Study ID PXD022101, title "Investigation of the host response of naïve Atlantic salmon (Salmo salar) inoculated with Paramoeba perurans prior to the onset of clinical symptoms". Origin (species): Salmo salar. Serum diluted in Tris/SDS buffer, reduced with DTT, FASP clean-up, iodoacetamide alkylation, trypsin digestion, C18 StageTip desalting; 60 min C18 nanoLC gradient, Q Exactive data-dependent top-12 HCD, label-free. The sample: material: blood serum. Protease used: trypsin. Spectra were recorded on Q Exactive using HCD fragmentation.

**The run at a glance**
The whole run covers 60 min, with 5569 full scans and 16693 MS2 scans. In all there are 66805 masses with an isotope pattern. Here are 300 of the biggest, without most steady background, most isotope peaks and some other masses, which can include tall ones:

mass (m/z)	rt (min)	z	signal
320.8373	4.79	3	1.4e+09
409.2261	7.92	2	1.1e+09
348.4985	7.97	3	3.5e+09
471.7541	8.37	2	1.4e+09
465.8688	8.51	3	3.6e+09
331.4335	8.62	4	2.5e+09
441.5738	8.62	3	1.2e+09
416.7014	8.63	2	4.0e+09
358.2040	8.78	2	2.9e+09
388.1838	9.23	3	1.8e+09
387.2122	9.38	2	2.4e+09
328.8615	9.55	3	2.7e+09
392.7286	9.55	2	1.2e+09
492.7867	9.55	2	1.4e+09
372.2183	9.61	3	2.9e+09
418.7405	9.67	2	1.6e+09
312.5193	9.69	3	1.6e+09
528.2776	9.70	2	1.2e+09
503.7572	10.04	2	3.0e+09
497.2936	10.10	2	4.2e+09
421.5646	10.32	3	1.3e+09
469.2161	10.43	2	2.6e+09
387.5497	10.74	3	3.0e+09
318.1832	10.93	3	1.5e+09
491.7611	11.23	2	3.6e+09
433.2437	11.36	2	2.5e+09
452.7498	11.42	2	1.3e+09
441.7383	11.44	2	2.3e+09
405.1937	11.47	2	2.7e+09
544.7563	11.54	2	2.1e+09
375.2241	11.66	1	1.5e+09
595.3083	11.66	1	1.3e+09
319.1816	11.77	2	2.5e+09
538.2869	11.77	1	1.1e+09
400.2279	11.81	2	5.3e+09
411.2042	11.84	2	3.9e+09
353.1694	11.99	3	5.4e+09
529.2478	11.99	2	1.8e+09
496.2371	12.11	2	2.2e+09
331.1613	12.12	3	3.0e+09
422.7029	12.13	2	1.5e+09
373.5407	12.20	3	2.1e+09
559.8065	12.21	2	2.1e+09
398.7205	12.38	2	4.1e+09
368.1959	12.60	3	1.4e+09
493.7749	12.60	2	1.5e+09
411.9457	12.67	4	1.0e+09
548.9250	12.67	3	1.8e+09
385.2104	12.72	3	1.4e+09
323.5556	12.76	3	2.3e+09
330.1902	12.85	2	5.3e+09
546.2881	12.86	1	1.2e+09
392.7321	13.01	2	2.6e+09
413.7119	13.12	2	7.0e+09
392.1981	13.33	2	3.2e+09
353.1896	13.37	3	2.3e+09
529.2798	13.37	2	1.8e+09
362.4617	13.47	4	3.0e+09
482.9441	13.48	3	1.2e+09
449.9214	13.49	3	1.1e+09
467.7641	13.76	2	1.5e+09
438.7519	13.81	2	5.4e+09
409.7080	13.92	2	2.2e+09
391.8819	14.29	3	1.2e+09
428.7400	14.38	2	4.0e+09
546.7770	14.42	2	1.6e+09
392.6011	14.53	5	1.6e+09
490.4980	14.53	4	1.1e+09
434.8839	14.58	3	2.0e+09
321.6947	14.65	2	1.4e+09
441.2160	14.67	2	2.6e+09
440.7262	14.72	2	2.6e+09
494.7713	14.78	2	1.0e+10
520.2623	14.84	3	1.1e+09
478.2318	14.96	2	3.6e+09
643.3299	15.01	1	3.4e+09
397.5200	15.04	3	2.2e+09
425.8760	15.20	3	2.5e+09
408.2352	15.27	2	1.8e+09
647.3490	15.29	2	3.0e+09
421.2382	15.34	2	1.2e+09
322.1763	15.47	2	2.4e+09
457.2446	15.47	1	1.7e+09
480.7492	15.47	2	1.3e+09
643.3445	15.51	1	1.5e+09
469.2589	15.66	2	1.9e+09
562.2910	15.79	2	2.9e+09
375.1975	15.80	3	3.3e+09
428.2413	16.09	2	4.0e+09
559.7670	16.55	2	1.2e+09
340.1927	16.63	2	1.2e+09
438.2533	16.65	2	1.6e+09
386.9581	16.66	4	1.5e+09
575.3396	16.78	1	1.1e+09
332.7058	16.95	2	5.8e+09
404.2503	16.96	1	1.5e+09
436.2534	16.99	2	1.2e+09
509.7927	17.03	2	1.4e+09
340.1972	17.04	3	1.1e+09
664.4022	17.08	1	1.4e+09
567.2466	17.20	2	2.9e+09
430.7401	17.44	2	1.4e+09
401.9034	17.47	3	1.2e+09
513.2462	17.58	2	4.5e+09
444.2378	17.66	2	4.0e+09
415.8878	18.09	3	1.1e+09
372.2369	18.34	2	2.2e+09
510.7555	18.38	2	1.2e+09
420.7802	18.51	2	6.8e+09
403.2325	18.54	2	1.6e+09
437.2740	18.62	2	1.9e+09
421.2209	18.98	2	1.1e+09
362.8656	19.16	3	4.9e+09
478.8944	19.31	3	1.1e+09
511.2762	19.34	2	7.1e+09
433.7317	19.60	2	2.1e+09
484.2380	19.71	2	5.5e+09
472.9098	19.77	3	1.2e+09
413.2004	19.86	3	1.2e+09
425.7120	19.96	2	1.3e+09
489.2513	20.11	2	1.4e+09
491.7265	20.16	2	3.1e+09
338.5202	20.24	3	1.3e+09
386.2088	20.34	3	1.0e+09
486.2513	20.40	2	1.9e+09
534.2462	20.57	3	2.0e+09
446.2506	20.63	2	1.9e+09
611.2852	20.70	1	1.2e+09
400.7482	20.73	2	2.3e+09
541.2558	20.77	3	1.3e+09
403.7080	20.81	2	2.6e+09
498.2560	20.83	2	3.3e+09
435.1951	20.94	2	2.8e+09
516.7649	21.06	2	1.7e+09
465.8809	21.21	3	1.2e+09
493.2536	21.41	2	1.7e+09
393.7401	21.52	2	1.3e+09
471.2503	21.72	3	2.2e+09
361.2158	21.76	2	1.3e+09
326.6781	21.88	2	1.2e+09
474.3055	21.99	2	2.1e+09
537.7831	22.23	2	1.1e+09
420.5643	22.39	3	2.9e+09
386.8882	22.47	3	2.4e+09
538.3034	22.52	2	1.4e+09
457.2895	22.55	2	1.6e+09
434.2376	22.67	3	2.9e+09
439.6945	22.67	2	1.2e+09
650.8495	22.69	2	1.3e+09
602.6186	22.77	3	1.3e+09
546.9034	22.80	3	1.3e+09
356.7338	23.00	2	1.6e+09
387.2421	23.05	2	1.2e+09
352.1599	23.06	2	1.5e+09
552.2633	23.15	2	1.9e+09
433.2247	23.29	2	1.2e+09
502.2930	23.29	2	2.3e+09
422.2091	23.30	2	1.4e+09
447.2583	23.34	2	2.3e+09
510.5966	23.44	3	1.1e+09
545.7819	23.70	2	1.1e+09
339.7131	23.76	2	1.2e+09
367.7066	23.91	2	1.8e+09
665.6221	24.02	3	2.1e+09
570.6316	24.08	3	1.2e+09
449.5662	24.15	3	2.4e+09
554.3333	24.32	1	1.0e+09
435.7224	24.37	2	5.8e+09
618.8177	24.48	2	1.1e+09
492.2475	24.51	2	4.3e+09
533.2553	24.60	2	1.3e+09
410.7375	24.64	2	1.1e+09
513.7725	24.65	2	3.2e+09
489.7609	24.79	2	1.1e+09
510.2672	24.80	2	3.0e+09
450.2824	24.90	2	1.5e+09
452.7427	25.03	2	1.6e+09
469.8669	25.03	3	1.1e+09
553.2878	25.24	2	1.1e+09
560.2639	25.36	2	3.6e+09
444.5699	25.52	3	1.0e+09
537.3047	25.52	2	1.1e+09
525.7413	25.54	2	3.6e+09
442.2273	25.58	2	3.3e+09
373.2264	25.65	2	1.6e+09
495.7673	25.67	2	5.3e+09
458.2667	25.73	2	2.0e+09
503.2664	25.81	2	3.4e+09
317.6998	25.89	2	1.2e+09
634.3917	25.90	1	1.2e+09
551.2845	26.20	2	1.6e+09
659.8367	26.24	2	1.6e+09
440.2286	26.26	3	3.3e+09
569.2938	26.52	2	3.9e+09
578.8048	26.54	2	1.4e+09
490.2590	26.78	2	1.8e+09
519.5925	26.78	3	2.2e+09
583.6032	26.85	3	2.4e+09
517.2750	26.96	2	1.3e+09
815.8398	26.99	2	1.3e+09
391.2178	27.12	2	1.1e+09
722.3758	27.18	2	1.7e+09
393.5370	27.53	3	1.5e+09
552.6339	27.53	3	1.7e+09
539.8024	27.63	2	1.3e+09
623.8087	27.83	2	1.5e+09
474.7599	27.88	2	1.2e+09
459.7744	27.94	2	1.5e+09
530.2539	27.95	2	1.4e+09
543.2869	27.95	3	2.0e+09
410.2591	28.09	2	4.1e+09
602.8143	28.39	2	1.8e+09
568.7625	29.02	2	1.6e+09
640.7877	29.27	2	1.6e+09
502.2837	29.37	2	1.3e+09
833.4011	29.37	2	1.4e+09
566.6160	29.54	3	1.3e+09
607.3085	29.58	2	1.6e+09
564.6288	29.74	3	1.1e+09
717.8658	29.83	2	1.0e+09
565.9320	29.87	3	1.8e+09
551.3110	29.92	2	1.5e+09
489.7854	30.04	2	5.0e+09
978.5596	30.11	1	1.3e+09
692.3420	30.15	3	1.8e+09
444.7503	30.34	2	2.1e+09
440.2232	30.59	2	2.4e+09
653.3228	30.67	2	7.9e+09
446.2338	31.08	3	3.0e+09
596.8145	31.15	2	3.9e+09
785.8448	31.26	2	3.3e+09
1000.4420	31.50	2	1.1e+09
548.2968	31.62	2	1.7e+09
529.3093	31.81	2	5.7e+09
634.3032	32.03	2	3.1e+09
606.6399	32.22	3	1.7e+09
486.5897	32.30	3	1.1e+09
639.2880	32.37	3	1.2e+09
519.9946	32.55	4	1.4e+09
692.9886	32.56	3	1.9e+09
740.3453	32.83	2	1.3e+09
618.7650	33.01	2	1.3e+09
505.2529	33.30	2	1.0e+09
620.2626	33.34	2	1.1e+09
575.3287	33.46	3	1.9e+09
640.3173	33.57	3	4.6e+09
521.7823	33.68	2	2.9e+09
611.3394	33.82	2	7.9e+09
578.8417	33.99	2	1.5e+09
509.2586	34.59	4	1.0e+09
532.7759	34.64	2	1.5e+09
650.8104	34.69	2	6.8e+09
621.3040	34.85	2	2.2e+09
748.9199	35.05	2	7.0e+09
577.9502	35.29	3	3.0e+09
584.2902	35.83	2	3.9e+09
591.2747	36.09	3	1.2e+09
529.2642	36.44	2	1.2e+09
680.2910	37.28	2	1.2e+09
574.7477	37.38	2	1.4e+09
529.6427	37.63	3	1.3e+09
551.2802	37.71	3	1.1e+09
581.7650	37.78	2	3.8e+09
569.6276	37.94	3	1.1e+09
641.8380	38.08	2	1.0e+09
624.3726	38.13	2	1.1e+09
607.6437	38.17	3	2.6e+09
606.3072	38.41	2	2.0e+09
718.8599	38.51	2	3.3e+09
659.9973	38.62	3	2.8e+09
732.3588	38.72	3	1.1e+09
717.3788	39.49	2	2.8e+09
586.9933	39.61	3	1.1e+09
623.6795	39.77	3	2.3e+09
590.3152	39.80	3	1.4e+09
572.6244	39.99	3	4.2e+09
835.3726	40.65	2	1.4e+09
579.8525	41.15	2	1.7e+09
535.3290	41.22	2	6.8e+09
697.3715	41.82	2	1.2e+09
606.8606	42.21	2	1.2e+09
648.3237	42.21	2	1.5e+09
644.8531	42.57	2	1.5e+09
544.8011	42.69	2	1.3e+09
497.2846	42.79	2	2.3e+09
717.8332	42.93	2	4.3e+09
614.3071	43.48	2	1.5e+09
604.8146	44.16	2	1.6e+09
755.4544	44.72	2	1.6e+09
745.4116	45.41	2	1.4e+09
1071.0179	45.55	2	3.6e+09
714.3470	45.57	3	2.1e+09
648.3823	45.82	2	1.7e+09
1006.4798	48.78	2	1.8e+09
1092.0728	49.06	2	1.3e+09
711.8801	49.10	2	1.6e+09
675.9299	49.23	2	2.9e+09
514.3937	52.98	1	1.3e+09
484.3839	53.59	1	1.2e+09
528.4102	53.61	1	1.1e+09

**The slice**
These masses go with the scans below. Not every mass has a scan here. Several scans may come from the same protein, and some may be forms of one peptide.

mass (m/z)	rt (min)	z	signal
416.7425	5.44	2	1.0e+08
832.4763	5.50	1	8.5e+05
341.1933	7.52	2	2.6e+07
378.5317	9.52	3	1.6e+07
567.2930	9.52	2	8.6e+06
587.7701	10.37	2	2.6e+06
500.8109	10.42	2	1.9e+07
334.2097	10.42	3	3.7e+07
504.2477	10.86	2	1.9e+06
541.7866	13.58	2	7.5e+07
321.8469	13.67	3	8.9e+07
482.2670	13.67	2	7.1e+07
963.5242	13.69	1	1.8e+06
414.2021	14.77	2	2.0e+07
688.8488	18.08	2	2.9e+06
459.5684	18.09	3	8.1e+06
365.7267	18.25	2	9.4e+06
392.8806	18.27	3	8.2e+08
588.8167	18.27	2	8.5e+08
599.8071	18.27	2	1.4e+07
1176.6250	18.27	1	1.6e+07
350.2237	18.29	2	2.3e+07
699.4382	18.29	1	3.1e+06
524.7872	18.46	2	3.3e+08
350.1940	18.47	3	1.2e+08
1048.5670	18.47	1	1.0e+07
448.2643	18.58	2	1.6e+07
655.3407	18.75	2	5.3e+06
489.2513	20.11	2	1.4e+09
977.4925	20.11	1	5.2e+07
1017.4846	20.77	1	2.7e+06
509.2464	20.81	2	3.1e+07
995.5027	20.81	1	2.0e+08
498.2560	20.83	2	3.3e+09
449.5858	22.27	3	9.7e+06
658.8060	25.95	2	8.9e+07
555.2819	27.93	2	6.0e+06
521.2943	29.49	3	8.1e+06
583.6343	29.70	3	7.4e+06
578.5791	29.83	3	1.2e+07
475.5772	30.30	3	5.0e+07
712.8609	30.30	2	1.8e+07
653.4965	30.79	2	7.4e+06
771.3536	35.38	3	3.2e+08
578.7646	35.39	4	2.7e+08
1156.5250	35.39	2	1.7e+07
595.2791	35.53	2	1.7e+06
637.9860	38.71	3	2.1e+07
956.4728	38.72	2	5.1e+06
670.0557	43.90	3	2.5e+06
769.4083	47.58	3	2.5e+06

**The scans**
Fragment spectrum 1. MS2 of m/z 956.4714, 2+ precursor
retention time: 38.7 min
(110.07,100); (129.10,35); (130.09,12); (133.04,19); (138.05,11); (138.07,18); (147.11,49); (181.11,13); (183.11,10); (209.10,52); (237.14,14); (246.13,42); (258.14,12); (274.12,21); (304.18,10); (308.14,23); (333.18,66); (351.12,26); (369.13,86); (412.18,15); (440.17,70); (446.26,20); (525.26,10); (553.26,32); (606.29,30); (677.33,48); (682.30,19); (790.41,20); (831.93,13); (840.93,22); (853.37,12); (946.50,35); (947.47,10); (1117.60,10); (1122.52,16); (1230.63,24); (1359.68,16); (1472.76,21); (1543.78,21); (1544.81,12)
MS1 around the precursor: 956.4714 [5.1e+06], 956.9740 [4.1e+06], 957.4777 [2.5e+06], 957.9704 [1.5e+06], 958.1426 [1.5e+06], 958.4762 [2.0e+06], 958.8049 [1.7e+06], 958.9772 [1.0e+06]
Candidates: {"C(cam)AHALENGLGVIAC(cam)IGEK": 0.99}
Peak identities:
110.07  immonium H
129.10  y1-H2O+
130.09  y1-NH3+
133.04  a1+
147.11  y1+
181.11  internal AH-CO
209.10  internal AH
246.13  internal C(cam)I-CO
258.14  y2-H2O+
274.12  internal C(cam)I
333.18  y3+
351.12  b3-H2O+
369.13  b3+
412.18  a4+
440.17  b4+
446.26  y4+
525.26  a5+
553.26  b5+
606.29  y5+
677.33  y6+
682.30  b6+
790.41  y7+
831.93  y16-H2O++
840.93  y16++
853.37  b8+
946.50  y9+
947.47  parent-H2O++
1122.52  b11+
1359.68  y13+
1472.76  y14+

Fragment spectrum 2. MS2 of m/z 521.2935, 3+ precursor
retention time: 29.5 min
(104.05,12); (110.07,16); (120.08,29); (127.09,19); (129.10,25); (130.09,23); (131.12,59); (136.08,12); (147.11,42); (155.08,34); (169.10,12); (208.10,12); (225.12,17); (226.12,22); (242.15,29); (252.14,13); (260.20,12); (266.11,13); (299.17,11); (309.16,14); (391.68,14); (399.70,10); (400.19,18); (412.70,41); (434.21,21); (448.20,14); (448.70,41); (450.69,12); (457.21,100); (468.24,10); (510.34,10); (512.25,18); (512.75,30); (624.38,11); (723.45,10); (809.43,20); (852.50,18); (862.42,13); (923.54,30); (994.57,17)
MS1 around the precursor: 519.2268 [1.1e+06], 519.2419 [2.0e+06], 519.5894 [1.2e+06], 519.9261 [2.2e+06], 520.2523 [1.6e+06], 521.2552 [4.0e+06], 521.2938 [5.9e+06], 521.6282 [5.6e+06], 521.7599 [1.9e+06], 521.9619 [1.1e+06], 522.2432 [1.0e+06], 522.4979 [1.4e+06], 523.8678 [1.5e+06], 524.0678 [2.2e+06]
Candidates: {"LQGPATAAEVNHILK": 0.99}
Peak identities:
110.07  immonium H
129.10  y1-H2O+
130.09  y1-NH3+
147.11  y1+
225.12  b2-NH3+
226.12  internal GPA
242.15  b2+
260.20  y2+
299.17  b3+
510.34  y4+
624.38  y5+
723.45  y6+
852.50  y7+
923.54  y8+
994.57  y9+

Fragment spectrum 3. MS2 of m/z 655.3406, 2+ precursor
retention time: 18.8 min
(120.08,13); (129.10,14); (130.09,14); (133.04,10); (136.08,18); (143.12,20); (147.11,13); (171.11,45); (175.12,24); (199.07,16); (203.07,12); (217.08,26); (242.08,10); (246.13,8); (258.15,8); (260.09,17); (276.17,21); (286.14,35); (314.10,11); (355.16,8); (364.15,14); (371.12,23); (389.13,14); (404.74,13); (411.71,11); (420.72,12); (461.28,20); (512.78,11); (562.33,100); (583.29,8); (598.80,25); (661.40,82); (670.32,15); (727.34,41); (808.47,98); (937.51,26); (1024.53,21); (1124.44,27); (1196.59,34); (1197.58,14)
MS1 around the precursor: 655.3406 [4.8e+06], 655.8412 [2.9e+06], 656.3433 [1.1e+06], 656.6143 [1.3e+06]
Candidates: {"IGDSEFVTK(cam)TR": 0.90}
Peak identities:
120.08  immonium F
143.12  a2+
171.11  b2+
175.12  y1+
199.07  internal SE-H2O
203.07  internal DS
217.08  internal SE
242.08  internal GDS-H2O
258.15  a3+
260.09  internal GDS
276.17  y2+
286.14  b3+
355.16  b4-H2O+
364.15  internal SEF
389.13  internal GDSE
404.74  y6++
461.28  y3+
512.78  y8++
562.33  y4+
598.80  y10++
661.40  y5+
808.47  y6+
937.51  y7+
1024.53  y8+
1196.59  y10+

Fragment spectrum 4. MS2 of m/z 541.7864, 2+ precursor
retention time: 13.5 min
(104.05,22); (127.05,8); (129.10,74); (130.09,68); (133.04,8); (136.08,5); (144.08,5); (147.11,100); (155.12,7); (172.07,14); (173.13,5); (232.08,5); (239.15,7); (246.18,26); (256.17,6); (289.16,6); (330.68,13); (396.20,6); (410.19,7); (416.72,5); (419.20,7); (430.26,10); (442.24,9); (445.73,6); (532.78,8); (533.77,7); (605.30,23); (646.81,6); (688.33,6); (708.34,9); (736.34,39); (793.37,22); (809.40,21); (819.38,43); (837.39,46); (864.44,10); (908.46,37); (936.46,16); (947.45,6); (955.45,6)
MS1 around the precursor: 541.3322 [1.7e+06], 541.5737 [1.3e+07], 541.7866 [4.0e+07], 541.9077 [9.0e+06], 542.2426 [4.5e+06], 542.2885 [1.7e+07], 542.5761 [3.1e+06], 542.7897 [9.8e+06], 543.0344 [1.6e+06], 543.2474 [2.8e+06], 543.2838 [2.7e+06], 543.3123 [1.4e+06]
Candidates: {"VRGEYMTVK": 0.99}
Peak identities:
104.05  immonium M
129.10  y1-H2O+
130.09  y1-NH3+
136.08  immonium Y
147.11  y1+
239.15  b2-NH3+
246.18  y2+
256.17  b2+
410.19  b7-H2O++
419.20  b7++
442.24  b4+
532.78  parent-H2O++
605.30  b5+
708.34  a6+
736.34  b6+
809.40  y7-H2O+
819.38  b7-H2O+
837.39  b7+
908.46  a8+
936.46  b8+

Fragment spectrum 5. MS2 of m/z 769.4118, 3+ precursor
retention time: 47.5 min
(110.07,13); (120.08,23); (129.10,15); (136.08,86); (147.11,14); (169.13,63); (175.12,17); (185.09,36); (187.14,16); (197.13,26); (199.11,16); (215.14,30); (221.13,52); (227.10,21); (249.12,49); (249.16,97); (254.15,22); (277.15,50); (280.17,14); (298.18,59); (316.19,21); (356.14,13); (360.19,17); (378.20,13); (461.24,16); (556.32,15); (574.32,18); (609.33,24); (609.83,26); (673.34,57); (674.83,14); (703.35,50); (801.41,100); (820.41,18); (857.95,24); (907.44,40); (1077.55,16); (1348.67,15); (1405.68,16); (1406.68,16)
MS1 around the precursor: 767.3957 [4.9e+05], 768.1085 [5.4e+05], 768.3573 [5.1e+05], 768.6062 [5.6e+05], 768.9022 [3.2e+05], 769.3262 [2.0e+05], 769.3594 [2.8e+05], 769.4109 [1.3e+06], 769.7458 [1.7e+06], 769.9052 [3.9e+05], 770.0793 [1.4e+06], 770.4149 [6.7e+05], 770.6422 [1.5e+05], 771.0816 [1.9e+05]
Candidates: {"YLTTLIPVGPSSGLSFPTHYR": 0.99}
Peak identities:
110.07  immonium H
120.08  immonium F
136.08  immonium Y
169.13  internal PV-CO
175.12  y1+
185.09  internal PS
187.14  internal LT-CO
197.13  internal PV
199.11  internal PT
215.14  internal LT
249.16  a2+
254.15  internal PVG
277.15  b2+
298.18  internal LTT-H2O
316.19  internal LTT
360.19  b3-H2O+
378.20  b3+
461.24  b4-H2O+
574.32  b5-H2O+
673.34  y5+
674.83  y12++
703.35  y13++
801.41  y15++
820.41  y6+
857.95  y16++
907.44  y7+
1077.55  y9+
1348.67  y12+
1405.68  y13+
1406.68  y13+ isotope

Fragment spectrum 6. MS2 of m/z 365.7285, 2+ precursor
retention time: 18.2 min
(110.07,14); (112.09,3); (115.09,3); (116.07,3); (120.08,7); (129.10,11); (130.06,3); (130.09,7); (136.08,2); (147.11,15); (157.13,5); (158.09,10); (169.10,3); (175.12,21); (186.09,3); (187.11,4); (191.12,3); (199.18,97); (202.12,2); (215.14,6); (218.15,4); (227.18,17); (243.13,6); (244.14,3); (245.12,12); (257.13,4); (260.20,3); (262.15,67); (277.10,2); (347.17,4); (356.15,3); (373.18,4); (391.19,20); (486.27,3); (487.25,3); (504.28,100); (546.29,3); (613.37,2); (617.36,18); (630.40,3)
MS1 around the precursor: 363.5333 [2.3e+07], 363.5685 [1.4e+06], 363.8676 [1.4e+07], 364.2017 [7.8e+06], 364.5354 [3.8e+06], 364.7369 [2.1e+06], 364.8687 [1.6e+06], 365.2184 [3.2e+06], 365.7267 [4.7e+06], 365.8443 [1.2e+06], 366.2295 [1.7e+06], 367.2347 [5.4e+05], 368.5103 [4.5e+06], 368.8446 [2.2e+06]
Candidates: {"LLSGAAAK": 0.60, "something else": 0.40}
Peak identities:
129.10  y1-H2O+
130.09  y1-NH3+
147.11  y1+
199.18  a2+
218.15  y2+
227.18  b2+
486.27  y6-H2O+
487.25  y6-NH3+
504.28  y6+
617.36  y7+

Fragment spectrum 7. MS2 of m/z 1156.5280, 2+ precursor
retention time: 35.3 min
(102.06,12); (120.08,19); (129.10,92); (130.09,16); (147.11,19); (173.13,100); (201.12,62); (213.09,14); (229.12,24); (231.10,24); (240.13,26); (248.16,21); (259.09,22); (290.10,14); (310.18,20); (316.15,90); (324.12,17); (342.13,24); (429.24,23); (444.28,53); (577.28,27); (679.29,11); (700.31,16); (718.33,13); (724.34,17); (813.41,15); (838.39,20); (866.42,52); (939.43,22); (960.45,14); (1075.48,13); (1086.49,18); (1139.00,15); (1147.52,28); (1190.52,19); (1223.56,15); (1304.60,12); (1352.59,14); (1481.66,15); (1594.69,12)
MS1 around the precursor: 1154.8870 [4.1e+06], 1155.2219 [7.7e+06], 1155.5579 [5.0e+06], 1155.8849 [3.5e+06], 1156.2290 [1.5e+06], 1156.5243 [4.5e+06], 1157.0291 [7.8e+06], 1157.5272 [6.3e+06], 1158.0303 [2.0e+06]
Candidates: {"EETEKTIEEHFTNFGNQMK": 0.99}
Peak identities:
102.06  a1+
120.08  immonium F
129.10  y1-H2O+
130.09  y1-NH3+
147.11  y1+
231.10  a2+
259.09  b2+
342.13  b3-H2O+
577.28  y5+
700.31  b6-H2O+
718.33  b6+
724.34  y6+
813.41  b7-H2O+
838.39  y7+
939.43  y8+
960.45  b8+
1086.49  y9+
1147.52  parent-H2O++
1223.56  y10+
1352.59  y11+
1481.66  y12+

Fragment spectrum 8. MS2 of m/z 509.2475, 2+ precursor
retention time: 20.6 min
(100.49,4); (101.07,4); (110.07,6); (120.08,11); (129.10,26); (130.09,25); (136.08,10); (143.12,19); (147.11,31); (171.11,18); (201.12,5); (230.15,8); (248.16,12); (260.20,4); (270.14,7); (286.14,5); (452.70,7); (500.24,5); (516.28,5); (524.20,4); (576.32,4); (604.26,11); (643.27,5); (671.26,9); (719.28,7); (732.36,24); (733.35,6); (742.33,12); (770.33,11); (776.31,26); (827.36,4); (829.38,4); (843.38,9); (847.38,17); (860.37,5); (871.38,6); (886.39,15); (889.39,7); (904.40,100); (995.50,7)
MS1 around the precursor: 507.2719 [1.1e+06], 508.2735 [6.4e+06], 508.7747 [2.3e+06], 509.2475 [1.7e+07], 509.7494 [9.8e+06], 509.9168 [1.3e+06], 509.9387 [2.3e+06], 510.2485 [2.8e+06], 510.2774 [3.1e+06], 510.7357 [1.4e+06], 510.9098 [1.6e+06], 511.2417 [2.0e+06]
Against scan 3, this peptide measures about 292.19 Da lighter. The peaks in common include that scan's b2+ and b3+. Moved by the same mass, divided by the ion's charge: that scan's y8+ to 732.36 (y6+ here), y10+ to 904.40 (y8+ here), y10++ to 452.70 (y8++ here).
Candidates: {"IGDSEFVTK, carrying a sodium ion in place of a proton (+21.982 Da) at an undetermined site": 0.90}
Peak identities:
120.08  immonium F
129.10  y1-H2O+
130.09  y1-NH3+
143.12  a2+
147.11  y1+
171.11  b2+
201.12  internal VT
230.15  y2-H2O+
248.16  y2+
286.14  b3+
452.70  y8++
500.24  parent-H2O++
524.20  b5+
643.27  a6+
671.26  b6+
732.36  y6+
742.33  a7+
770.33  b7+
829.38  y7-H2O+
843.38  a8+
847.38  y7+
871.38  b8+
886.39  y8-H2O+
904.40  y8+

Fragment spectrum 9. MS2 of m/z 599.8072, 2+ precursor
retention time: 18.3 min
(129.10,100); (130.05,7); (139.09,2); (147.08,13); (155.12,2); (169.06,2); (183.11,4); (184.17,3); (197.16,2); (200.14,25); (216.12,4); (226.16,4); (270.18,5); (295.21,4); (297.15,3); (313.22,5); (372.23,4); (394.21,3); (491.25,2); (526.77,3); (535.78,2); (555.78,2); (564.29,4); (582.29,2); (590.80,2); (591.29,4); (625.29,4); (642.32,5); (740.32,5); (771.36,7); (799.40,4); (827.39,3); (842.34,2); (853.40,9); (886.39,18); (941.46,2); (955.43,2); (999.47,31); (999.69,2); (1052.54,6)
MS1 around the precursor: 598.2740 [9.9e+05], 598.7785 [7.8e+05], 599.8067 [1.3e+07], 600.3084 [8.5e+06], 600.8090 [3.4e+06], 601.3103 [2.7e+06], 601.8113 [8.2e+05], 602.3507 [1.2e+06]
Candidates: {"AKIDETFPKQ plus a sodium ion in place of a proton (+21.982 Da), site not determined": 0.90}
Peak identities:
130.05  y1-NH3+
147.08  y1+
183.11  b2-NH3+
200.14  b2+
226.16  internal PK
295.21  b3-H2O+
313.22  b3+
372.23  y3+
526.77  b9++
555.78  y9-NH3++
564.29  y9++
590.80  parent-H2O++
591.29  parent-NH3++
771.36  y6+
799.40  a7+
827.39  b7+
886.39  y7+
999.47  y8+
1052.54  b9+

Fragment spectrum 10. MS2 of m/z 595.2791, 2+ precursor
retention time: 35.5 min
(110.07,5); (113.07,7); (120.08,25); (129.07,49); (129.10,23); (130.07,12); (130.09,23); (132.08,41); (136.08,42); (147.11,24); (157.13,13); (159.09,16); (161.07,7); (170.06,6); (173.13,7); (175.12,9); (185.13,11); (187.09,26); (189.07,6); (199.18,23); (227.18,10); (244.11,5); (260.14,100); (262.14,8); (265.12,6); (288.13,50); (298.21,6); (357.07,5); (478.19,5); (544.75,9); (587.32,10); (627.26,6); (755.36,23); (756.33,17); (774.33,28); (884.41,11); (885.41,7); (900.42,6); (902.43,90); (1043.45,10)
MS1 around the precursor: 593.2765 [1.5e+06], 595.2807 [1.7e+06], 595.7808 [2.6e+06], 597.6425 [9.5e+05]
Candidates: {"TWFTEQLDK with a sodium ion in place of a proton (+21.982 Da) (unlocalised)": 0.90}
Peak identities:
120.08  immonium F
129.10  y1-H2O+
130.09  y1-NH3+
147.11  y1+
159.09  immonium W
260.14  a2+
288.13  b2+
544.75  y8++
755.36  y6+
884.41  y7-H2O+
885.41  y7-NH3+
902.43  y7+
1043.45  b8+

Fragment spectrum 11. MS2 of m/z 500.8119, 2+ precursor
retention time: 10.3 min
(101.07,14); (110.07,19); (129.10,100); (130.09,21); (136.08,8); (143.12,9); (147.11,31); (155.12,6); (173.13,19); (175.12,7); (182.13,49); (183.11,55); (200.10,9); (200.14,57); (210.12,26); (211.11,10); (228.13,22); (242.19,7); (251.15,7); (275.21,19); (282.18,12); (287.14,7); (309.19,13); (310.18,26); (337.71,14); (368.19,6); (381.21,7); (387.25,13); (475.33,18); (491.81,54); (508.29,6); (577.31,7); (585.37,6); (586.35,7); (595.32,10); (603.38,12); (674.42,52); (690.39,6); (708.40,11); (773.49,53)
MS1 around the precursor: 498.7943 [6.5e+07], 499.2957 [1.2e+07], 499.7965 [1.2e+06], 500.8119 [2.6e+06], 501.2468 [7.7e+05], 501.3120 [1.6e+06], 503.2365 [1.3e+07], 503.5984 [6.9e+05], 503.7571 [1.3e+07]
Candidates: {"QVVAQSLKK": 0.99}
Peak identities:
101.07  a1+
129.10  y1-H2O+
130.09  y1-NH3+
147.11  y1+
200.10  internal AQ
200.14  a2+
210.12  b2-H2O+
211.11  b2-NH3+
228.13  b2+
242.19  internal LK
275.21  y2+
287.14  internal AQS
309.19  b3-H2O+
310.18  b3-NH3+
337.71  y6++
381.21  b4-NH3+
387.25  y7++
475.33  y4+
491.81  parent-H2O++
508.29  b5-H2O+
585.37  y5-H2O+
586.35  y5-NH3+
595.32  b6-H2O+
603.38  y5+
674.42  y6+
708.40  b7-H2O+
773.49  y7+

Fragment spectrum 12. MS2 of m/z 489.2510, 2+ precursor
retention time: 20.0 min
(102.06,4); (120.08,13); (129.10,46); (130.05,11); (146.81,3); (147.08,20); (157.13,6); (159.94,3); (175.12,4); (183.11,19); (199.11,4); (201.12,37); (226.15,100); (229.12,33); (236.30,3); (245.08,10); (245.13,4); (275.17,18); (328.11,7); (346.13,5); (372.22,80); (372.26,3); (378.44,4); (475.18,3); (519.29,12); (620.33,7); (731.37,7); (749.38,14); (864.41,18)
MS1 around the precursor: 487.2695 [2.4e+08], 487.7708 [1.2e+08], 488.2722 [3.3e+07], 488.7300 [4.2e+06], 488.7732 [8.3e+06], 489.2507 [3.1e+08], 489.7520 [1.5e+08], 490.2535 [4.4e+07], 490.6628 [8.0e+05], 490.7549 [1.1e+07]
Candidates: {"IDETFPKQ": 0.99}
Peak identities:
102.06  immonium E
120.08  immonium F
130.05  y1-NH3+
147.08  y1+
201.12  a2+
226.15  internal PK
229.12  b2+
245.08  internal DE
245.13  internal FP
275.17  y2+
328.11  internal DET-H2O
346.13  internal DET
372.22  y3+
519.29  y4+
620.33  y5+
731.37  y6-H2O+
749.38  y6+
864.41  y7+

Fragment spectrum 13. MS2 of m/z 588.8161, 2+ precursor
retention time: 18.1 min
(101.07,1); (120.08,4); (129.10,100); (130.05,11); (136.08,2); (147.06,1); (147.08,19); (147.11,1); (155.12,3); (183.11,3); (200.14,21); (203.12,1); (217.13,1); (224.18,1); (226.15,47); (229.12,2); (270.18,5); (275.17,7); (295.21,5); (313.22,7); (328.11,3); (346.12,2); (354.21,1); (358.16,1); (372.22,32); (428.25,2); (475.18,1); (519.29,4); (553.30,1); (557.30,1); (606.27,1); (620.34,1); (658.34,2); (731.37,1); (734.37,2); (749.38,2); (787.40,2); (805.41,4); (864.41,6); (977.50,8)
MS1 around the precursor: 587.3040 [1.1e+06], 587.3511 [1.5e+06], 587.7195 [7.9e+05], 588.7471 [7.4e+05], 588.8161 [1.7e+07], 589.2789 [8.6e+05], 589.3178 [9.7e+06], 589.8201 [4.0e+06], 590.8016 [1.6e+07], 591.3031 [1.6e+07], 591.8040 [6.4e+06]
Against scan 9, the neutral mass is about 21.98 Da lighter. The peaks in common include that scan's b2+, b3+, y1+ and y3+. Moved by the same mass, divided by the ion's charge: scan 9's b7+ to 805.41, y6+ to 749.38, y7+ to 864.41, y8+ to 977.50, y9++ to 553.30.
Candidates: {"AKIDETFPKQ": 0.99}
Peak identities:
101.07  immonium Q
120.08  immonium F
130.05  y1-NH3+
147.08  y1+
183.11  b2-NH3+
200.14  b2+
226.15  internal PK
229.12  internal ID
275.17  y2+
295.21  b3-H2O+
313.22  b3+
328.11  internal DET-H2O
346.12  internal DET
354.21  y3-H2O+
358.16  internal IDE
372.22  y3+
428.25  b4+
519.29  y4+
553.30  y9++
557.30  b5+
620.34  y5+
658.34  b6+
731.37  y6-H2O+
749.38  y6+
787.40  b7-H2O+
805.41  b7+
864.41  y7+
977.50  y8+

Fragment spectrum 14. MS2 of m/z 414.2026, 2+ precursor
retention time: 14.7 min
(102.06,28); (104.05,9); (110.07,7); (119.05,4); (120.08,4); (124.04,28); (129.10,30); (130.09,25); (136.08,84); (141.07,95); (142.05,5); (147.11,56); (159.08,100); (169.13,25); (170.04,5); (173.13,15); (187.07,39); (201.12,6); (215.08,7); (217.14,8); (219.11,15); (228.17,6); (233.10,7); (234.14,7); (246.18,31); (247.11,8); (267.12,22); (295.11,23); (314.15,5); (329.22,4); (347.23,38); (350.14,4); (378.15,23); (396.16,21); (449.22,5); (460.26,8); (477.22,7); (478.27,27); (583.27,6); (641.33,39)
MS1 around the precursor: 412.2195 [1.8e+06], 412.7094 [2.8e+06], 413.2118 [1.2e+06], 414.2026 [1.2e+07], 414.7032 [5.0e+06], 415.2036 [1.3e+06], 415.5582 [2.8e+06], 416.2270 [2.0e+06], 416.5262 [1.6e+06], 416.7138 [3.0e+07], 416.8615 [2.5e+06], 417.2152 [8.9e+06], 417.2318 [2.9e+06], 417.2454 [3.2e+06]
Compared with scan 4, this peptide measures about 255.17 Da lighter. The peaks in common include that scan's y1+ and y2+. Moved by the same mass: that scan's b4+ to 187.07 (b2+ here), b5+ to 350.14 (b3+ here).
Candidates: {"GEYMTVK": 0.90}
Peak identities:
102.06  immonium E
104.05  immonium M
129.10  y1-H2O+
130.09  y1-NH3+
136.08  immonium Y
147.11  y1+
159.08  a2+
173.13  internal TV-CO
187.07  b2+
201.12  internal TV
215.08  internal MT-H2O
228.17  y2-H2O+
233.10  internal MT
246.18  y2+
267.12  internal YM-CO
295.11  internal YM
329.22  y3-H2O+
347.23  y3+
350.14  b3+
378.15  internal YMT-H2O
396.16  internal YMT
460.26  y4-H2O+
478.27  y4+
641.33  y5+

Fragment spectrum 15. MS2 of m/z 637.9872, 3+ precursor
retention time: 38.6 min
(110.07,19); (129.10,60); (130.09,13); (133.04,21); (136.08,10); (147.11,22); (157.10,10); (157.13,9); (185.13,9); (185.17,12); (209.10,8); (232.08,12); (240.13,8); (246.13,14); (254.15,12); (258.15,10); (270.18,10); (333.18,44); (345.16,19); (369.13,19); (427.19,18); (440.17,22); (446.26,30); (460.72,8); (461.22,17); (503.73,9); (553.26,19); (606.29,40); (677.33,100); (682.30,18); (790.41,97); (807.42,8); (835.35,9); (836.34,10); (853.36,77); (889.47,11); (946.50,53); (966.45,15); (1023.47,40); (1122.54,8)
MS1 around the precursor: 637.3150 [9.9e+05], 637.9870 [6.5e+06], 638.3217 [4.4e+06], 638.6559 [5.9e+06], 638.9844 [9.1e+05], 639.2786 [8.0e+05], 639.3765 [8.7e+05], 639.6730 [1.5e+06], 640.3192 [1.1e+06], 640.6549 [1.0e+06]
The same neutral mass as scan 1, at another charge and at about the same time. Recurring here: that scan's b11+, y1+, y3+, y4+, y5+, y6+, y7+ and y9+.
Candidates: {"C(cam)AHALENGLGVIAC(cam)IGEK": 0.99}
Peak identities:
110.07  immonium H
129.10  y1-H2O+
130.09  y1-NH3+
133.04  a1+
147.11  y1+
157.10  internal GV
157.13  internal AL-CO
185.13  internal AL
209.10  internal AH
232.08  b2+
258.15  y2-H2O+
270.18  internal LGV
333.18  y3+
345.16  internal IAC(cam)
369.13  b3+
427.19  b8++
440.17  b4+
446.26  y4+
553.26  b5+
606.29  y5+
677.33  y6+
682.30  b6+
790.41  y7+
835.35  b8-H2O+
836.34  b8-NH3+
853.36  b8+
946.50  y9+
966.45  b9+
1023.47  b10+
1122.54  b11+

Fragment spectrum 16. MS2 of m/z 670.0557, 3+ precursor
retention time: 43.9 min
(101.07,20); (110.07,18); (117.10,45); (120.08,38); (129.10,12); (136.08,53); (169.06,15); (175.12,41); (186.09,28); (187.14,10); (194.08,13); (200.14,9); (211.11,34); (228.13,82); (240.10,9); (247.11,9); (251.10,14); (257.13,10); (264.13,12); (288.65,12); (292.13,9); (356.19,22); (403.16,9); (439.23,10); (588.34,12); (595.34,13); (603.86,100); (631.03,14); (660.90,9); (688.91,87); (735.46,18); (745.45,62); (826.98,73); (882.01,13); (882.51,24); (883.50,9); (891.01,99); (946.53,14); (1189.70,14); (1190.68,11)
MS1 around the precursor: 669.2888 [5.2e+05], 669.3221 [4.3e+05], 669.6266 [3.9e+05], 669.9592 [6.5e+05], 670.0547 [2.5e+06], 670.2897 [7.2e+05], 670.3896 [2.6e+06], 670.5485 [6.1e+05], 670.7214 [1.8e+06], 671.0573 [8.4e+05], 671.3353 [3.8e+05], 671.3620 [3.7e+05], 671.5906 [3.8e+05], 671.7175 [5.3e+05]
Candidates: {"VQQYLGIPFARPPVGPLR": 0.90}
Peak identities:
101.07  immonium Q
120.08  immonium F
136.08  immonium Y
175.12  y1+
200.14  a2+
211.11  b2-NH3+
228.13  b2+
257.13  internal QQ
264.13  internal QY-CO
292.13  internal QY
356.19  b3+
595.34  y11-NH3++
603.86  y11++
688.91  y13++
735.46  y7+
745.45  y14++
826.98  y15++
882.51  y16-NH3++
891.01  y16++
946.53  y17-NH3++
1189.70  y11-NH3+

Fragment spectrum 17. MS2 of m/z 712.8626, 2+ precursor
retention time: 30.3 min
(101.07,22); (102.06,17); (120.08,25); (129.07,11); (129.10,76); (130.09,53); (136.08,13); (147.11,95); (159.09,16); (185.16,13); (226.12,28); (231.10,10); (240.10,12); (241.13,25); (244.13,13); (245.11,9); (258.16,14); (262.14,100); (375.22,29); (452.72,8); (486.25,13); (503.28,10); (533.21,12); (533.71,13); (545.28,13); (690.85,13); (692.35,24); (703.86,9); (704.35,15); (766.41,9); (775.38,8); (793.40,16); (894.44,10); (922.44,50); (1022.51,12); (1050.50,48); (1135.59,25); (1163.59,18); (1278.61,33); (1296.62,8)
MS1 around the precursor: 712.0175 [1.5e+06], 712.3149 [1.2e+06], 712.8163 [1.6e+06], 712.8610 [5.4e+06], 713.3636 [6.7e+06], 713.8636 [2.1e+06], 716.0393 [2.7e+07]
Candidates: {"TRTWFTEQLDK": 0.99}
Peak identities:
101.07  immonium Q
102.06  immonium E
120.08  immonium F
129.10  y1-H2O+
130.09  y1-NH3+
147.11  y1+
159.09  immonium W
231.10  internal TE
241.13  b2-NH3+
244.13  y2-H2O+
245.11  y2-NH3+
258.16  b2+
262.14  y2+
375.22  y3+
452.72  b7-H2O++
486.25  y4-NH3+
503.28  y4+
545.28  b4+
692.35  b5+
703.86  parent-H2O++
704.35  parent-NH3++
775.38  b6-H2O+
793.40  b6+
894.44  a7+
922.44  b7+
1022.51  a8+
1050.50  b8+
1135.59  a9+
1163.59  b9+
1278.61  b10+

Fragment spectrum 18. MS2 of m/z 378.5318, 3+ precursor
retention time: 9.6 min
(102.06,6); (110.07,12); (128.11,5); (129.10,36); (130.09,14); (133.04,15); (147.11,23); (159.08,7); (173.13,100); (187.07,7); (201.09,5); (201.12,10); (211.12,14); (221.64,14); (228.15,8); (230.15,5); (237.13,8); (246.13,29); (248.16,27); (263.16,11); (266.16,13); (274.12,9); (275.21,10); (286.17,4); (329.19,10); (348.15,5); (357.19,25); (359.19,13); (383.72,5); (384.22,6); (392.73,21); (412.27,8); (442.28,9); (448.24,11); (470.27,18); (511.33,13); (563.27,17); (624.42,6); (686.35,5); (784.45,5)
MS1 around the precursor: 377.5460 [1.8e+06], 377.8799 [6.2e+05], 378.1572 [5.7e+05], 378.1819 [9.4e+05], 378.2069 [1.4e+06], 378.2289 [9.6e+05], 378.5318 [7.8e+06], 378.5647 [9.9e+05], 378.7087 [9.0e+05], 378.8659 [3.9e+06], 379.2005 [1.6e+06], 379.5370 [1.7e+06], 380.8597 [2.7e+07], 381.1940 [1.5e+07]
Candidates: {"ARELTDAETK": 0.99}
Peak identities:
102.06  immonium E
129.10  y1-H2O+
130.09  y1-NH3+
147.11  y1+
211.12  b2-NH3+
228.15  b2+
230.15  y2-H2O+
248.16  y2+
286.17  b5++
329.19  a3+
357.19  b3+
359.19  y3-H2O+
442.28  a4+
448.24  y4+
470.27  b4+
563.27  y5+
686.35  b6+

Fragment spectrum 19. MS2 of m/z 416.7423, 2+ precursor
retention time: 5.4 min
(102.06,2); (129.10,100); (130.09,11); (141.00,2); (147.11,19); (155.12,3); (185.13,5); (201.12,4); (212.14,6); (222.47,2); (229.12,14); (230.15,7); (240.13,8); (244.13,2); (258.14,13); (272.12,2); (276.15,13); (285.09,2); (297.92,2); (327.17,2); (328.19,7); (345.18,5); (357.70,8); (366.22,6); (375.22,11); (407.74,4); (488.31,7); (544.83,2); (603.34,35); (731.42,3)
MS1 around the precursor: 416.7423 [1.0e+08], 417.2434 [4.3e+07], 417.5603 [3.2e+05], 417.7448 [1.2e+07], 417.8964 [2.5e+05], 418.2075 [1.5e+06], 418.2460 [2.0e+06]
Candidates: {"TKDIVEK": 0.99}
Peak identities:
102.06  immonium E
129.10  y1-H2O+
130.09  y1-NH3+
147.11  y1+
201.12  internal DI-CO
212.14  b2-H2O+
229.12  internal DI
230.15  b2+
244.13  internal KD
258.14  y2-H2O+
276.15  y2+
327.17  b3-H2O+
328.19  internal DIV
345.18  b3+
357.70  y6-NH3++
366.22  y6++
375.22  y3+
407.74  parent-H2O++
488.31  y4+
603.34  y5+
731.42  y6+

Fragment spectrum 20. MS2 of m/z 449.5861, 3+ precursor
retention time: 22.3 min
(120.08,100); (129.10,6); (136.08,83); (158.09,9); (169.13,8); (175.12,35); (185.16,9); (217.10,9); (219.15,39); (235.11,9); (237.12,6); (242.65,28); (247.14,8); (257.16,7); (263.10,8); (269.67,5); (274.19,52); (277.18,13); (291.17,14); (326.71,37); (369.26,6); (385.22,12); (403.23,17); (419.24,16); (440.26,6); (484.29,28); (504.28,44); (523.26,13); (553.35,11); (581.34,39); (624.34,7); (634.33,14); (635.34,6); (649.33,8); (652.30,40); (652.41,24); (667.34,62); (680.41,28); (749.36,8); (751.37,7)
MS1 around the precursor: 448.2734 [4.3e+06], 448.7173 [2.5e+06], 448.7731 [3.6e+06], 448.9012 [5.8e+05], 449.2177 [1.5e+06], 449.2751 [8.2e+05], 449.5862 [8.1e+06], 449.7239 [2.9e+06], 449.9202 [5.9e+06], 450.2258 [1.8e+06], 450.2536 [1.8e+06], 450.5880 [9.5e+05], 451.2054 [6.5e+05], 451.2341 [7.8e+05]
Candidates: {"VLRDPVYTEVR": 0.99}
Peak identities:
136.08  immonium Y
158.09  y1-NH3+
175.12  y1+
185.16  a2+
242.65  b4++
257.16  y2-NH3+
274.19  y2+
291.17  b5++
369.26  b3+
385.22  y3-H2O+
403.23  y3+
484.29  b4+
504.28  y4+
553.35  a5+
581.34  b5+
624.34  y10++
649.33  y5-H2O+
652.41  a6+
667.34  y5+
680.41  b6+

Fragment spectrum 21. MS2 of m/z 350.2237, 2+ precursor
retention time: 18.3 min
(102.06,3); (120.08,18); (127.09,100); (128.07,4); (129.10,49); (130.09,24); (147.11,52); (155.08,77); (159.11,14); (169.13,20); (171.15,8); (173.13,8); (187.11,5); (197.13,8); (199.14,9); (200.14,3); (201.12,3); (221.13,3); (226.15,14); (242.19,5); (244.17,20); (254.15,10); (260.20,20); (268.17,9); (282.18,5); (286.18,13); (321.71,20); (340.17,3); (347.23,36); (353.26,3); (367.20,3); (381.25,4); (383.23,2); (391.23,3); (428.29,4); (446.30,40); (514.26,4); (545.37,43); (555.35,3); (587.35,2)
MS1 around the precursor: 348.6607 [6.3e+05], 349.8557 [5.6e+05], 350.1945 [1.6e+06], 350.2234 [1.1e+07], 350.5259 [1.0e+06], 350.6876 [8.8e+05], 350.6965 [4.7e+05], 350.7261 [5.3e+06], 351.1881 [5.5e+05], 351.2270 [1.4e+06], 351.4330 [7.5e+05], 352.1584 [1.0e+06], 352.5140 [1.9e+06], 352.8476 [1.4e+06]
Candidates: {"GPVVSLK": 0.99}
Peak identities:
127.09  a2+
129.10  y1-H2O+
130.09  y1-NH3+
147.11  y1+
155.08  b2+
159.11  internal VS-CO
169.13  internal PV-CO
171.15  internal VV-CO
173.13  internal SL-CO
187.11  internal VS
197.13  internal PV
199.14  internal VV
201.12  internal SL
226.15  a3+
242.19  y2-H2O+
254.15  b3+
260.20  y2+
268.17  internal VVS-H2O
286.18  internal VVS
321.71  y6++
347.23  y3+
383.23  internal PVVS
428.29  y4-H2O+
446.30  y4+
545.37  y5+

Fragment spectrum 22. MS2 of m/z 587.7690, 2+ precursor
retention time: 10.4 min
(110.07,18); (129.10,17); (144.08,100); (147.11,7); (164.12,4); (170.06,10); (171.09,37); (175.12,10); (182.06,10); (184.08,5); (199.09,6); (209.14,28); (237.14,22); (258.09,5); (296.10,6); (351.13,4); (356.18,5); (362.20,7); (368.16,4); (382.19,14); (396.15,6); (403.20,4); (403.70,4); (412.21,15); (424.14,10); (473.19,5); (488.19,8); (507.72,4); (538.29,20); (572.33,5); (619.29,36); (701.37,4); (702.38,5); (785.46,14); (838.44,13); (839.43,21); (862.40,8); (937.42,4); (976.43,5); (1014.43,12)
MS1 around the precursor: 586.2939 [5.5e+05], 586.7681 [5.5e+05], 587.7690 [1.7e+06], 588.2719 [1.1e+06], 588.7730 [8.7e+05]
Candidates: no confident match

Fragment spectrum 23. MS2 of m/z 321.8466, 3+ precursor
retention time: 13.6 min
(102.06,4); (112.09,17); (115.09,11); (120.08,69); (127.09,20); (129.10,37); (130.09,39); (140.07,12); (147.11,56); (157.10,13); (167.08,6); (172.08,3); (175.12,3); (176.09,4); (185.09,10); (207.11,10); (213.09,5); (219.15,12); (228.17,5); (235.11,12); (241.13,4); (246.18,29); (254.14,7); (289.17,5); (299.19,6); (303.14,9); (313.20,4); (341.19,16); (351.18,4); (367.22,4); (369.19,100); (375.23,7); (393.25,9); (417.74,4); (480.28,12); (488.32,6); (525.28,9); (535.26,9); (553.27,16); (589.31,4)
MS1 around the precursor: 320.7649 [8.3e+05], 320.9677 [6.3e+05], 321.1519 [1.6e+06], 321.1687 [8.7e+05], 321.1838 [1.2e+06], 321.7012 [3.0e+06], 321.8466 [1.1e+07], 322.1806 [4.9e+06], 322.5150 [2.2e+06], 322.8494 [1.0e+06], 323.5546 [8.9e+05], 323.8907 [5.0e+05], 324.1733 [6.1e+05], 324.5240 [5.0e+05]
Candidates: {"ETRPSFVK": 0.99}
Peak identities:
102.06  a1+
112.09  immonium R-NH3
120.08  immonium F
129.10  y1-H2O+
130.09  y1-NH3+
147.11  y1+
157.10  internal PS-CO
167.08  internal PS-H2O
185.09  internal PS
207.11  internal SF-CO
213.09  b2-H2O+
228.17  y2-H2O+
235.11  internal SF
246.18  y2+
289.17  y5++
341.19  internal RPS
367.22  y6++
369.19  b3-H2O+
393.25  y3+
417.74  y7++
480.28  y4+
553.27  b5-H2O+

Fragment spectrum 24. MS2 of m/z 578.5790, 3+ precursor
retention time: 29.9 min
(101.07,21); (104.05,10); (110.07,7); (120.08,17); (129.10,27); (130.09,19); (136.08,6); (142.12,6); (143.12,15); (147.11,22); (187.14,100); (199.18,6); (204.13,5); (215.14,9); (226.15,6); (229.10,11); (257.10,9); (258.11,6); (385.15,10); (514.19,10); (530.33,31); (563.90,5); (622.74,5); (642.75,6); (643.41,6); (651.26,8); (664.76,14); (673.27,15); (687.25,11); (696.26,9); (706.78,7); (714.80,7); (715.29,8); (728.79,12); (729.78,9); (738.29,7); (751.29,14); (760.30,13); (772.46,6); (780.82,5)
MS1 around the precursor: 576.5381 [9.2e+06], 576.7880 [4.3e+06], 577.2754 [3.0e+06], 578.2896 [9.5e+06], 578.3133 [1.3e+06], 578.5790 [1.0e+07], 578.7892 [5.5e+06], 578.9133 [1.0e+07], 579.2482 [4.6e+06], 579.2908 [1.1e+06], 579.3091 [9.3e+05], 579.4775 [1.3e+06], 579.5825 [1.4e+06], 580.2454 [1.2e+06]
Candidates: {"TIEEHFTNFGNQMK and a calcium ion in place of two protons (+37.947 Da), position not fixed by the fragments": 0.40, "something else": 0.60}
Peak identities:
101.07  immonium Q
104.05  immonium M
110.07  immonium H
120.08  immonium F
129.10  y1-H2O+
130.09  y1-NH3+
147.11  y1+
187.14  a2+
215.14  b2+
664.76  b11++
728.79  b12++
751.29  y12-H2O++
760.30  y12++

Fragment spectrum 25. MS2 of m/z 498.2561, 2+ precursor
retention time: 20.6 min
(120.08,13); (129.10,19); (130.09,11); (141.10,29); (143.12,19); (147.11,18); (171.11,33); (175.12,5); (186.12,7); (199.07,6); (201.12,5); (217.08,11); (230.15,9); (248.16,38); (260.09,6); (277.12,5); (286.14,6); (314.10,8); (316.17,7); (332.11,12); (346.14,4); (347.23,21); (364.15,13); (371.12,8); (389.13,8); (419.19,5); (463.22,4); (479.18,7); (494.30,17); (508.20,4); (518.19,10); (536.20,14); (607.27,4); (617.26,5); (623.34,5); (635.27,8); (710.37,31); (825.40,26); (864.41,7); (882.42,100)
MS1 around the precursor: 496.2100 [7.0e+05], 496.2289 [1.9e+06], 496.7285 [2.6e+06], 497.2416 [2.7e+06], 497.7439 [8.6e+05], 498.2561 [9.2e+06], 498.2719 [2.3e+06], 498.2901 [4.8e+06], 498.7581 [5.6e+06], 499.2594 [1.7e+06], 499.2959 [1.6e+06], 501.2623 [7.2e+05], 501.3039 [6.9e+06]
Compared with scan 8, the neutral mass is about 21.98 Da lighter. The peaks in common include scan 8's b2+, b3+, y1+ and y2+. Moved by the same mass: that scan's y6+ to 710.37, y7+ to 825.40, y8+ to 882.42.
Candidates: {"IGDSEFVTK": 0.99}
Peak identities:
120.08  immonium F
129.10  y1-H2O+
130.09  y1-NH3+
143.12  a2+
147.11  y1+
171.11  b2+
199.07  internal SE-H2O
201.12  internal VT
217.08  internal SE
230.15  y2-H2O+
248.16  y2+
260.09  internal GDS
277.12  internal EF
286.14  b3+
314.10  internal DSE-H2O
332.11  internal DSE
346.14  internal SEF-H2O
347.23  y3+
364.15  internal SEF
389.13  internal GDSE
463.22  internal SEFV
479.18  internal DSEF
494.30  y4+
623.34  y5+
710.37  y6+
825.40  y7+
864.41  y8-H2O+
882.42  y8+

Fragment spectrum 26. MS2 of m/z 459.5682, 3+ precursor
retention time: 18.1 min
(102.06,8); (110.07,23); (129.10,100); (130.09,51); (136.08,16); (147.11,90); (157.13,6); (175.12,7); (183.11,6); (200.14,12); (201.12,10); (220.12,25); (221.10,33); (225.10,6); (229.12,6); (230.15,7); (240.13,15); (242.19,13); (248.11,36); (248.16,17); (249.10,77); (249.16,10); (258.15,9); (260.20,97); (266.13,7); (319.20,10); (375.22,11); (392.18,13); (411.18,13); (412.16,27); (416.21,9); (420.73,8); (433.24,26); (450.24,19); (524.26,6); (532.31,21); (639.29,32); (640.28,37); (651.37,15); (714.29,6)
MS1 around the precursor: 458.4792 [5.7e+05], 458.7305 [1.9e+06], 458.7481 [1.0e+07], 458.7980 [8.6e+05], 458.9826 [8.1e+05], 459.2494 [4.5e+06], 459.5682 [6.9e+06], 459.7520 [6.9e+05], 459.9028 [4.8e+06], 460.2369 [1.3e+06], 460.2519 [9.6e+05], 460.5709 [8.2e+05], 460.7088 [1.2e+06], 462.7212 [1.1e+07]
Candidates: {"EKTEEDLVNATK": 0.99}
Peak identities:
102.06  a1+
129.10  y1-H2O+
130.09  y1-NH3+
147.11  y1+
230.15  a2+
240.13  b2-H2O+
248.16  y2+
258.15  b2+
319.20  y3+
416.21  y4-NH3+
433.24  y4+
532.31  y5+
714.29  b6-H2O+

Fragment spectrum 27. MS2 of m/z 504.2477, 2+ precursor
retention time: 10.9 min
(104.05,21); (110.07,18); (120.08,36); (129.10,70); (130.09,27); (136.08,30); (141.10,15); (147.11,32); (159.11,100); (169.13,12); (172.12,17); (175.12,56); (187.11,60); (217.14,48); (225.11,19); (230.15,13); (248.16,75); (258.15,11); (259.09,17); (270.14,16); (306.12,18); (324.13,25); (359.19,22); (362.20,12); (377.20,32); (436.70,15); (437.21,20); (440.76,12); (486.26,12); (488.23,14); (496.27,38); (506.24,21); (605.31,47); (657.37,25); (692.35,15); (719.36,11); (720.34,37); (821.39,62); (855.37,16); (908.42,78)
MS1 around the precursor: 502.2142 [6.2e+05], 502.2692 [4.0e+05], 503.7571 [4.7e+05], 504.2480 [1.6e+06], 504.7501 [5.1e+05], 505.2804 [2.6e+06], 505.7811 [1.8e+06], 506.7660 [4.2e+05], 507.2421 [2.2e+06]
Candidates: {"VSTAEVC(cam)NK": 0.90}
Peak identities:
129.10  y1-H2O+
130.09  y1-NH3+
147.11  y1+
159.11  a2+
187.11  b2+
270.14  b3-H2O+
359.19  b4+
488.23  b5+
720.34  y6+
821.39  y7+
908.42  y8+

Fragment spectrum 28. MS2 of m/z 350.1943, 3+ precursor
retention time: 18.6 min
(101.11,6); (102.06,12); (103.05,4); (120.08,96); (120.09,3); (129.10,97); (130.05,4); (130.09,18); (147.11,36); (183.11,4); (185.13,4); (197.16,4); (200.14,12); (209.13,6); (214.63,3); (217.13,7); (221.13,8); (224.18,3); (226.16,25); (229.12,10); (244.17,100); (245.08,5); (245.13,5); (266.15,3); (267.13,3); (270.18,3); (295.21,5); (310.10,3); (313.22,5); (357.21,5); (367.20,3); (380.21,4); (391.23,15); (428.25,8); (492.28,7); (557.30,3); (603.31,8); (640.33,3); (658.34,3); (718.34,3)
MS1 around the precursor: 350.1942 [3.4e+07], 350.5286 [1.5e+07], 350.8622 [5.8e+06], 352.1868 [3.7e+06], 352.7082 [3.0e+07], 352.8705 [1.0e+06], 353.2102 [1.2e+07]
Against scan 13, this peptide measures about 128.06 Da lighter. The peaks in common include scan 13's b2+, b3+, b4+ and b6+. Shifted by that mass: that scan's y2+ to 147.11 (y1+ here), y3+ to 244.17 (y2+ here), y4+ to 391.23 (y3+ here), y5+ to 492.28 (y4+ here).
Candidates: {"AKIDETFPK": 0.99}
Peak identities:
101.11  immonium K
102.06  immonium E
120.08  immonium F
129.10  y1-H2O+
130.09  y1-NH3+
147.11  y1+
183.11  b2-NH3+
200.14  b2+
214.63  b4++
217.13  internal FP-CO
226.16  y2-H2O+
229.12  internal ID
244.17  y2+
245.08  internal DE
245.13  internal FP
295.21  b3-H2O+
313.22  b3+
357.21  internal KID
391.23  y3+
428.25  b4+
492.28  y4+
603.31  y5-H2O+
640.33  b6-H2O+
658.34  b6+
718.34  y6-H2O+

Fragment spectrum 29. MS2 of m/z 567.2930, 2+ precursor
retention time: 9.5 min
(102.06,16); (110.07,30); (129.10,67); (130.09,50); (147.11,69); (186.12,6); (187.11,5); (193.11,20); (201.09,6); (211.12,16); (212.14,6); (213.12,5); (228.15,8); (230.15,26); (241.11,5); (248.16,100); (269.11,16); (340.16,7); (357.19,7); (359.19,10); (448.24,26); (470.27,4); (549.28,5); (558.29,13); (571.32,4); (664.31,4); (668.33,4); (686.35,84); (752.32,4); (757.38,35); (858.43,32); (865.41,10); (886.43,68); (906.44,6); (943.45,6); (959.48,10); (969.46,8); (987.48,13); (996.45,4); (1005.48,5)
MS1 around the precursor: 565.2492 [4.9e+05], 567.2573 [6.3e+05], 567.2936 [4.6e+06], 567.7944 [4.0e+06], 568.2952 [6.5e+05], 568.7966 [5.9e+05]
Same neutral mass as scan 18, at another charge and at about the same time. Recurring here: that scan's b2+, b3+, b4+, b6+, y1+, y2+ and y4+.
Candidates: {"ARELTDAETK": 0.99}
Peak identities:
102.06  immonium E
129.10  y1-H2O+
130.09  y1-NH3+
147.11  y1+
201.09  internal AE
211.12  b2-NH3+
228.15  b2+
230.15  y2-H2O+
248.16  y2+
340.16  b3-NH3+
357.19  b3+
359.19  y3-H2O+
448.24  y4+
470.27  b4+
558.29  parent-H2O++
571.32  b5+
664.31  y6+
668.33  b6-H2O+
686.35  b6+
757.38  b7+
858.43  a8+
886.43  b8+
906.44  y8+
959.48  a9+
969.46  b9-H2O+
987.48  b9+

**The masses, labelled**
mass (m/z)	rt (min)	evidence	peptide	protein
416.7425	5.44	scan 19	TKDIVEK	apoc1
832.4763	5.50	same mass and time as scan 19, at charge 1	TKDIVEK	apoc1
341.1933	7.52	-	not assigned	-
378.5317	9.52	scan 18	ARELTDAETK	Parvalbumin beta 1 (Q91482)
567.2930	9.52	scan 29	ARELTDAETK	Parvalbumin beta 1 (Q91482)
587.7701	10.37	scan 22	not assigned	-
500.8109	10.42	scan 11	QVVAQSLKK	ces3
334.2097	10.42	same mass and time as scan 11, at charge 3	QVVAQSLKK	ces3
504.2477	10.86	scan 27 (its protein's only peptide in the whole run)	VSTAEVC(cam)NK	gfra1a (rests on one peptide)
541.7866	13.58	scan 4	VRGEYMTVK	ces3
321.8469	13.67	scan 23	ETRPSFVK	ces3
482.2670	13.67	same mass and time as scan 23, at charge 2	ETRPSFVK	ces3
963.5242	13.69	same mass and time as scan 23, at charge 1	ETRPSFVK	ces3
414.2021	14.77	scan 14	GEYMTVK	ces3
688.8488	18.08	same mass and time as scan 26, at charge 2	EKTEEDLVNATK	ces3
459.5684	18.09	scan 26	EKTEEDLVNATK	ces3
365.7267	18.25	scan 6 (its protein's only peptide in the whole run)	LLSGAAAK (uncertain)	RING-type E3 ubiquitin transferase (A0ABM3DY06), if the peptide is right (rests on one peptide)
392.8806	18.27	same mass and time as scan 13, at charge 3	AKIDETFPKQ	apoc1
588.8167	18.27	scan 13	AKIDETFPKQ	apoc1
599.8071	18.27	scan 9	AKIDETFPKQ with a sodium ion in place of a proton (+21.982 Da) (unlocalised)	apoc1
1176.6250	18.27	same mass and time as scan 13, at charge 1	AKIDETFPKQ	apoc1
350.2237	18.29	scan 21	GPVVSLK	ces3
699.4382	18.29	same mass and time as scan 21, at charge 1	GPVVSLK	ces3
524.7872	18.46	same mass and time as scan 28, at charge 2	AKIDETFPK	apoc1
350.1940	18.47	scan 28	AKIDETFPK	apoc1
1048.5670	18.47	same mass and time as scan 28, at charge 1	AKIDETFPK	apoc1
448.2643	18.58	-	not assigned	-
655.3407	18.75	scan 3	IGDSEFVTK(cam)TR	apoc1
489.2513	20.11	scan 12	IDETFPKQ	apoc1
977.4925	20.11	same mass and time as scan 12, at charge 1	IDETFPKQ	apoc1
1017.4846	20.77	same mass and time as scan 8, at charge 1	IGDSEFVTK with a sodium ion in place of a proton (+21.982 Da); the site is not settled	apoc1
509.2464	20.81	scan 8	IGDSEFVTK plus a sodium ion in place of a proton (+21.982 Da), site not determined	apoc1
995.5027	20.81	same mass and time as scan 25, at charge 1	IGDSEFVTK	apoc1
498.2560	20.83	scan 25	IGDSEFVTK	apoc1
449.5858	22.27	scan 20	VLRDPVYTEVR	Zona pellucida sperm-binding protein 4 (A0A1S3MLW1)
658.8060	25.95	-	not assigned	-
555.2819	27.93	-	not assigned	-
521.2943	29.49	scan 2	LQGPATAAEVNHILK	Glycerol-3-phosphate dehydrogenase [NAD(+)] (Q98SJ9)
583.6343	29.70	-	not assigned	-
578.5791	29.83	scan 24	TIEEHFTNFGNQMK, carrying a calcium ion in place of two protons (+37.947 Da) at an undetermined site (only a guess)	apoc1, if the peptide is right
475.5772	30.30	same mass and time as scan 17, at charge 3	TRTWFTEQLDK	apoc1
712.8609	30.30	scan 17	TRTWFTEQLDK	apoc1
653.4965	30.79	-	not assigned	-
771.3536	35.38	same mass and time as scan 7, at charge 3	EETEKTIEEHFTNFGNQMK	apoc1
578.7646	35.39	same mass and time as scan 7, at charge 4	EETEKTIEEHFTNFGNQMK	apoc1
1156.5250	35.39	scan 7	EETEKTIEEHFTNFGNQMK	apoc1
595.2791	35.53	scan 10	TWFTEQLDK plus a sodium ion in place of a proton (+21.982 Da), site not determined	apoc1
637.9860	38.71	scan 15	C(cam)AHALENGLGVIAC(cam)IGEK	Triosephosphate isomerase (A0A1S3P5Q0)
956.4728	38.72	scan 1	C(cam)AHALENGLGVIAC(cam)IGEK	Triosephosphate isomerase (A0A1S3P5Q0)
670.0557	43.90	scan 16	VQQYLGIPFARPPVGPLR	ces3
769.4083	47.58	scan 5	YLTTLIPVGPSSGLSFPTHYR	Zona pellucida sperm-binding protein 4 (A0A1S3MLW1)

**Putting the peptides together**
- Scans 3, 7, 8, 9, 10, 12, 13, 17, 19, 25 and 28: 9 peptides of Apolipoprotein C-I (apoc1, A0A1S3N6L4). These scans cover residues 21-39, 49-75 and 78-87 of its 87 residues. Scan 24 may belong here too.
- Scans 4, 11, 14, 16, 21, 23 and 26: 7 peptides of Carboxylic ester hydrolase (ces3, A0A1S3KM69). These scans cover residues 40-46, 50-58, 64-81, 302-313, 455-462 and 536-544 of its 569 residues.
- Scans 5 and 20: 2 peptides of Zona pellucida sperm-binding protein 4 (LOC106573520, A0A1S3MLW1). These scans cover residues 377-387 and 431-451 of its 531 residues.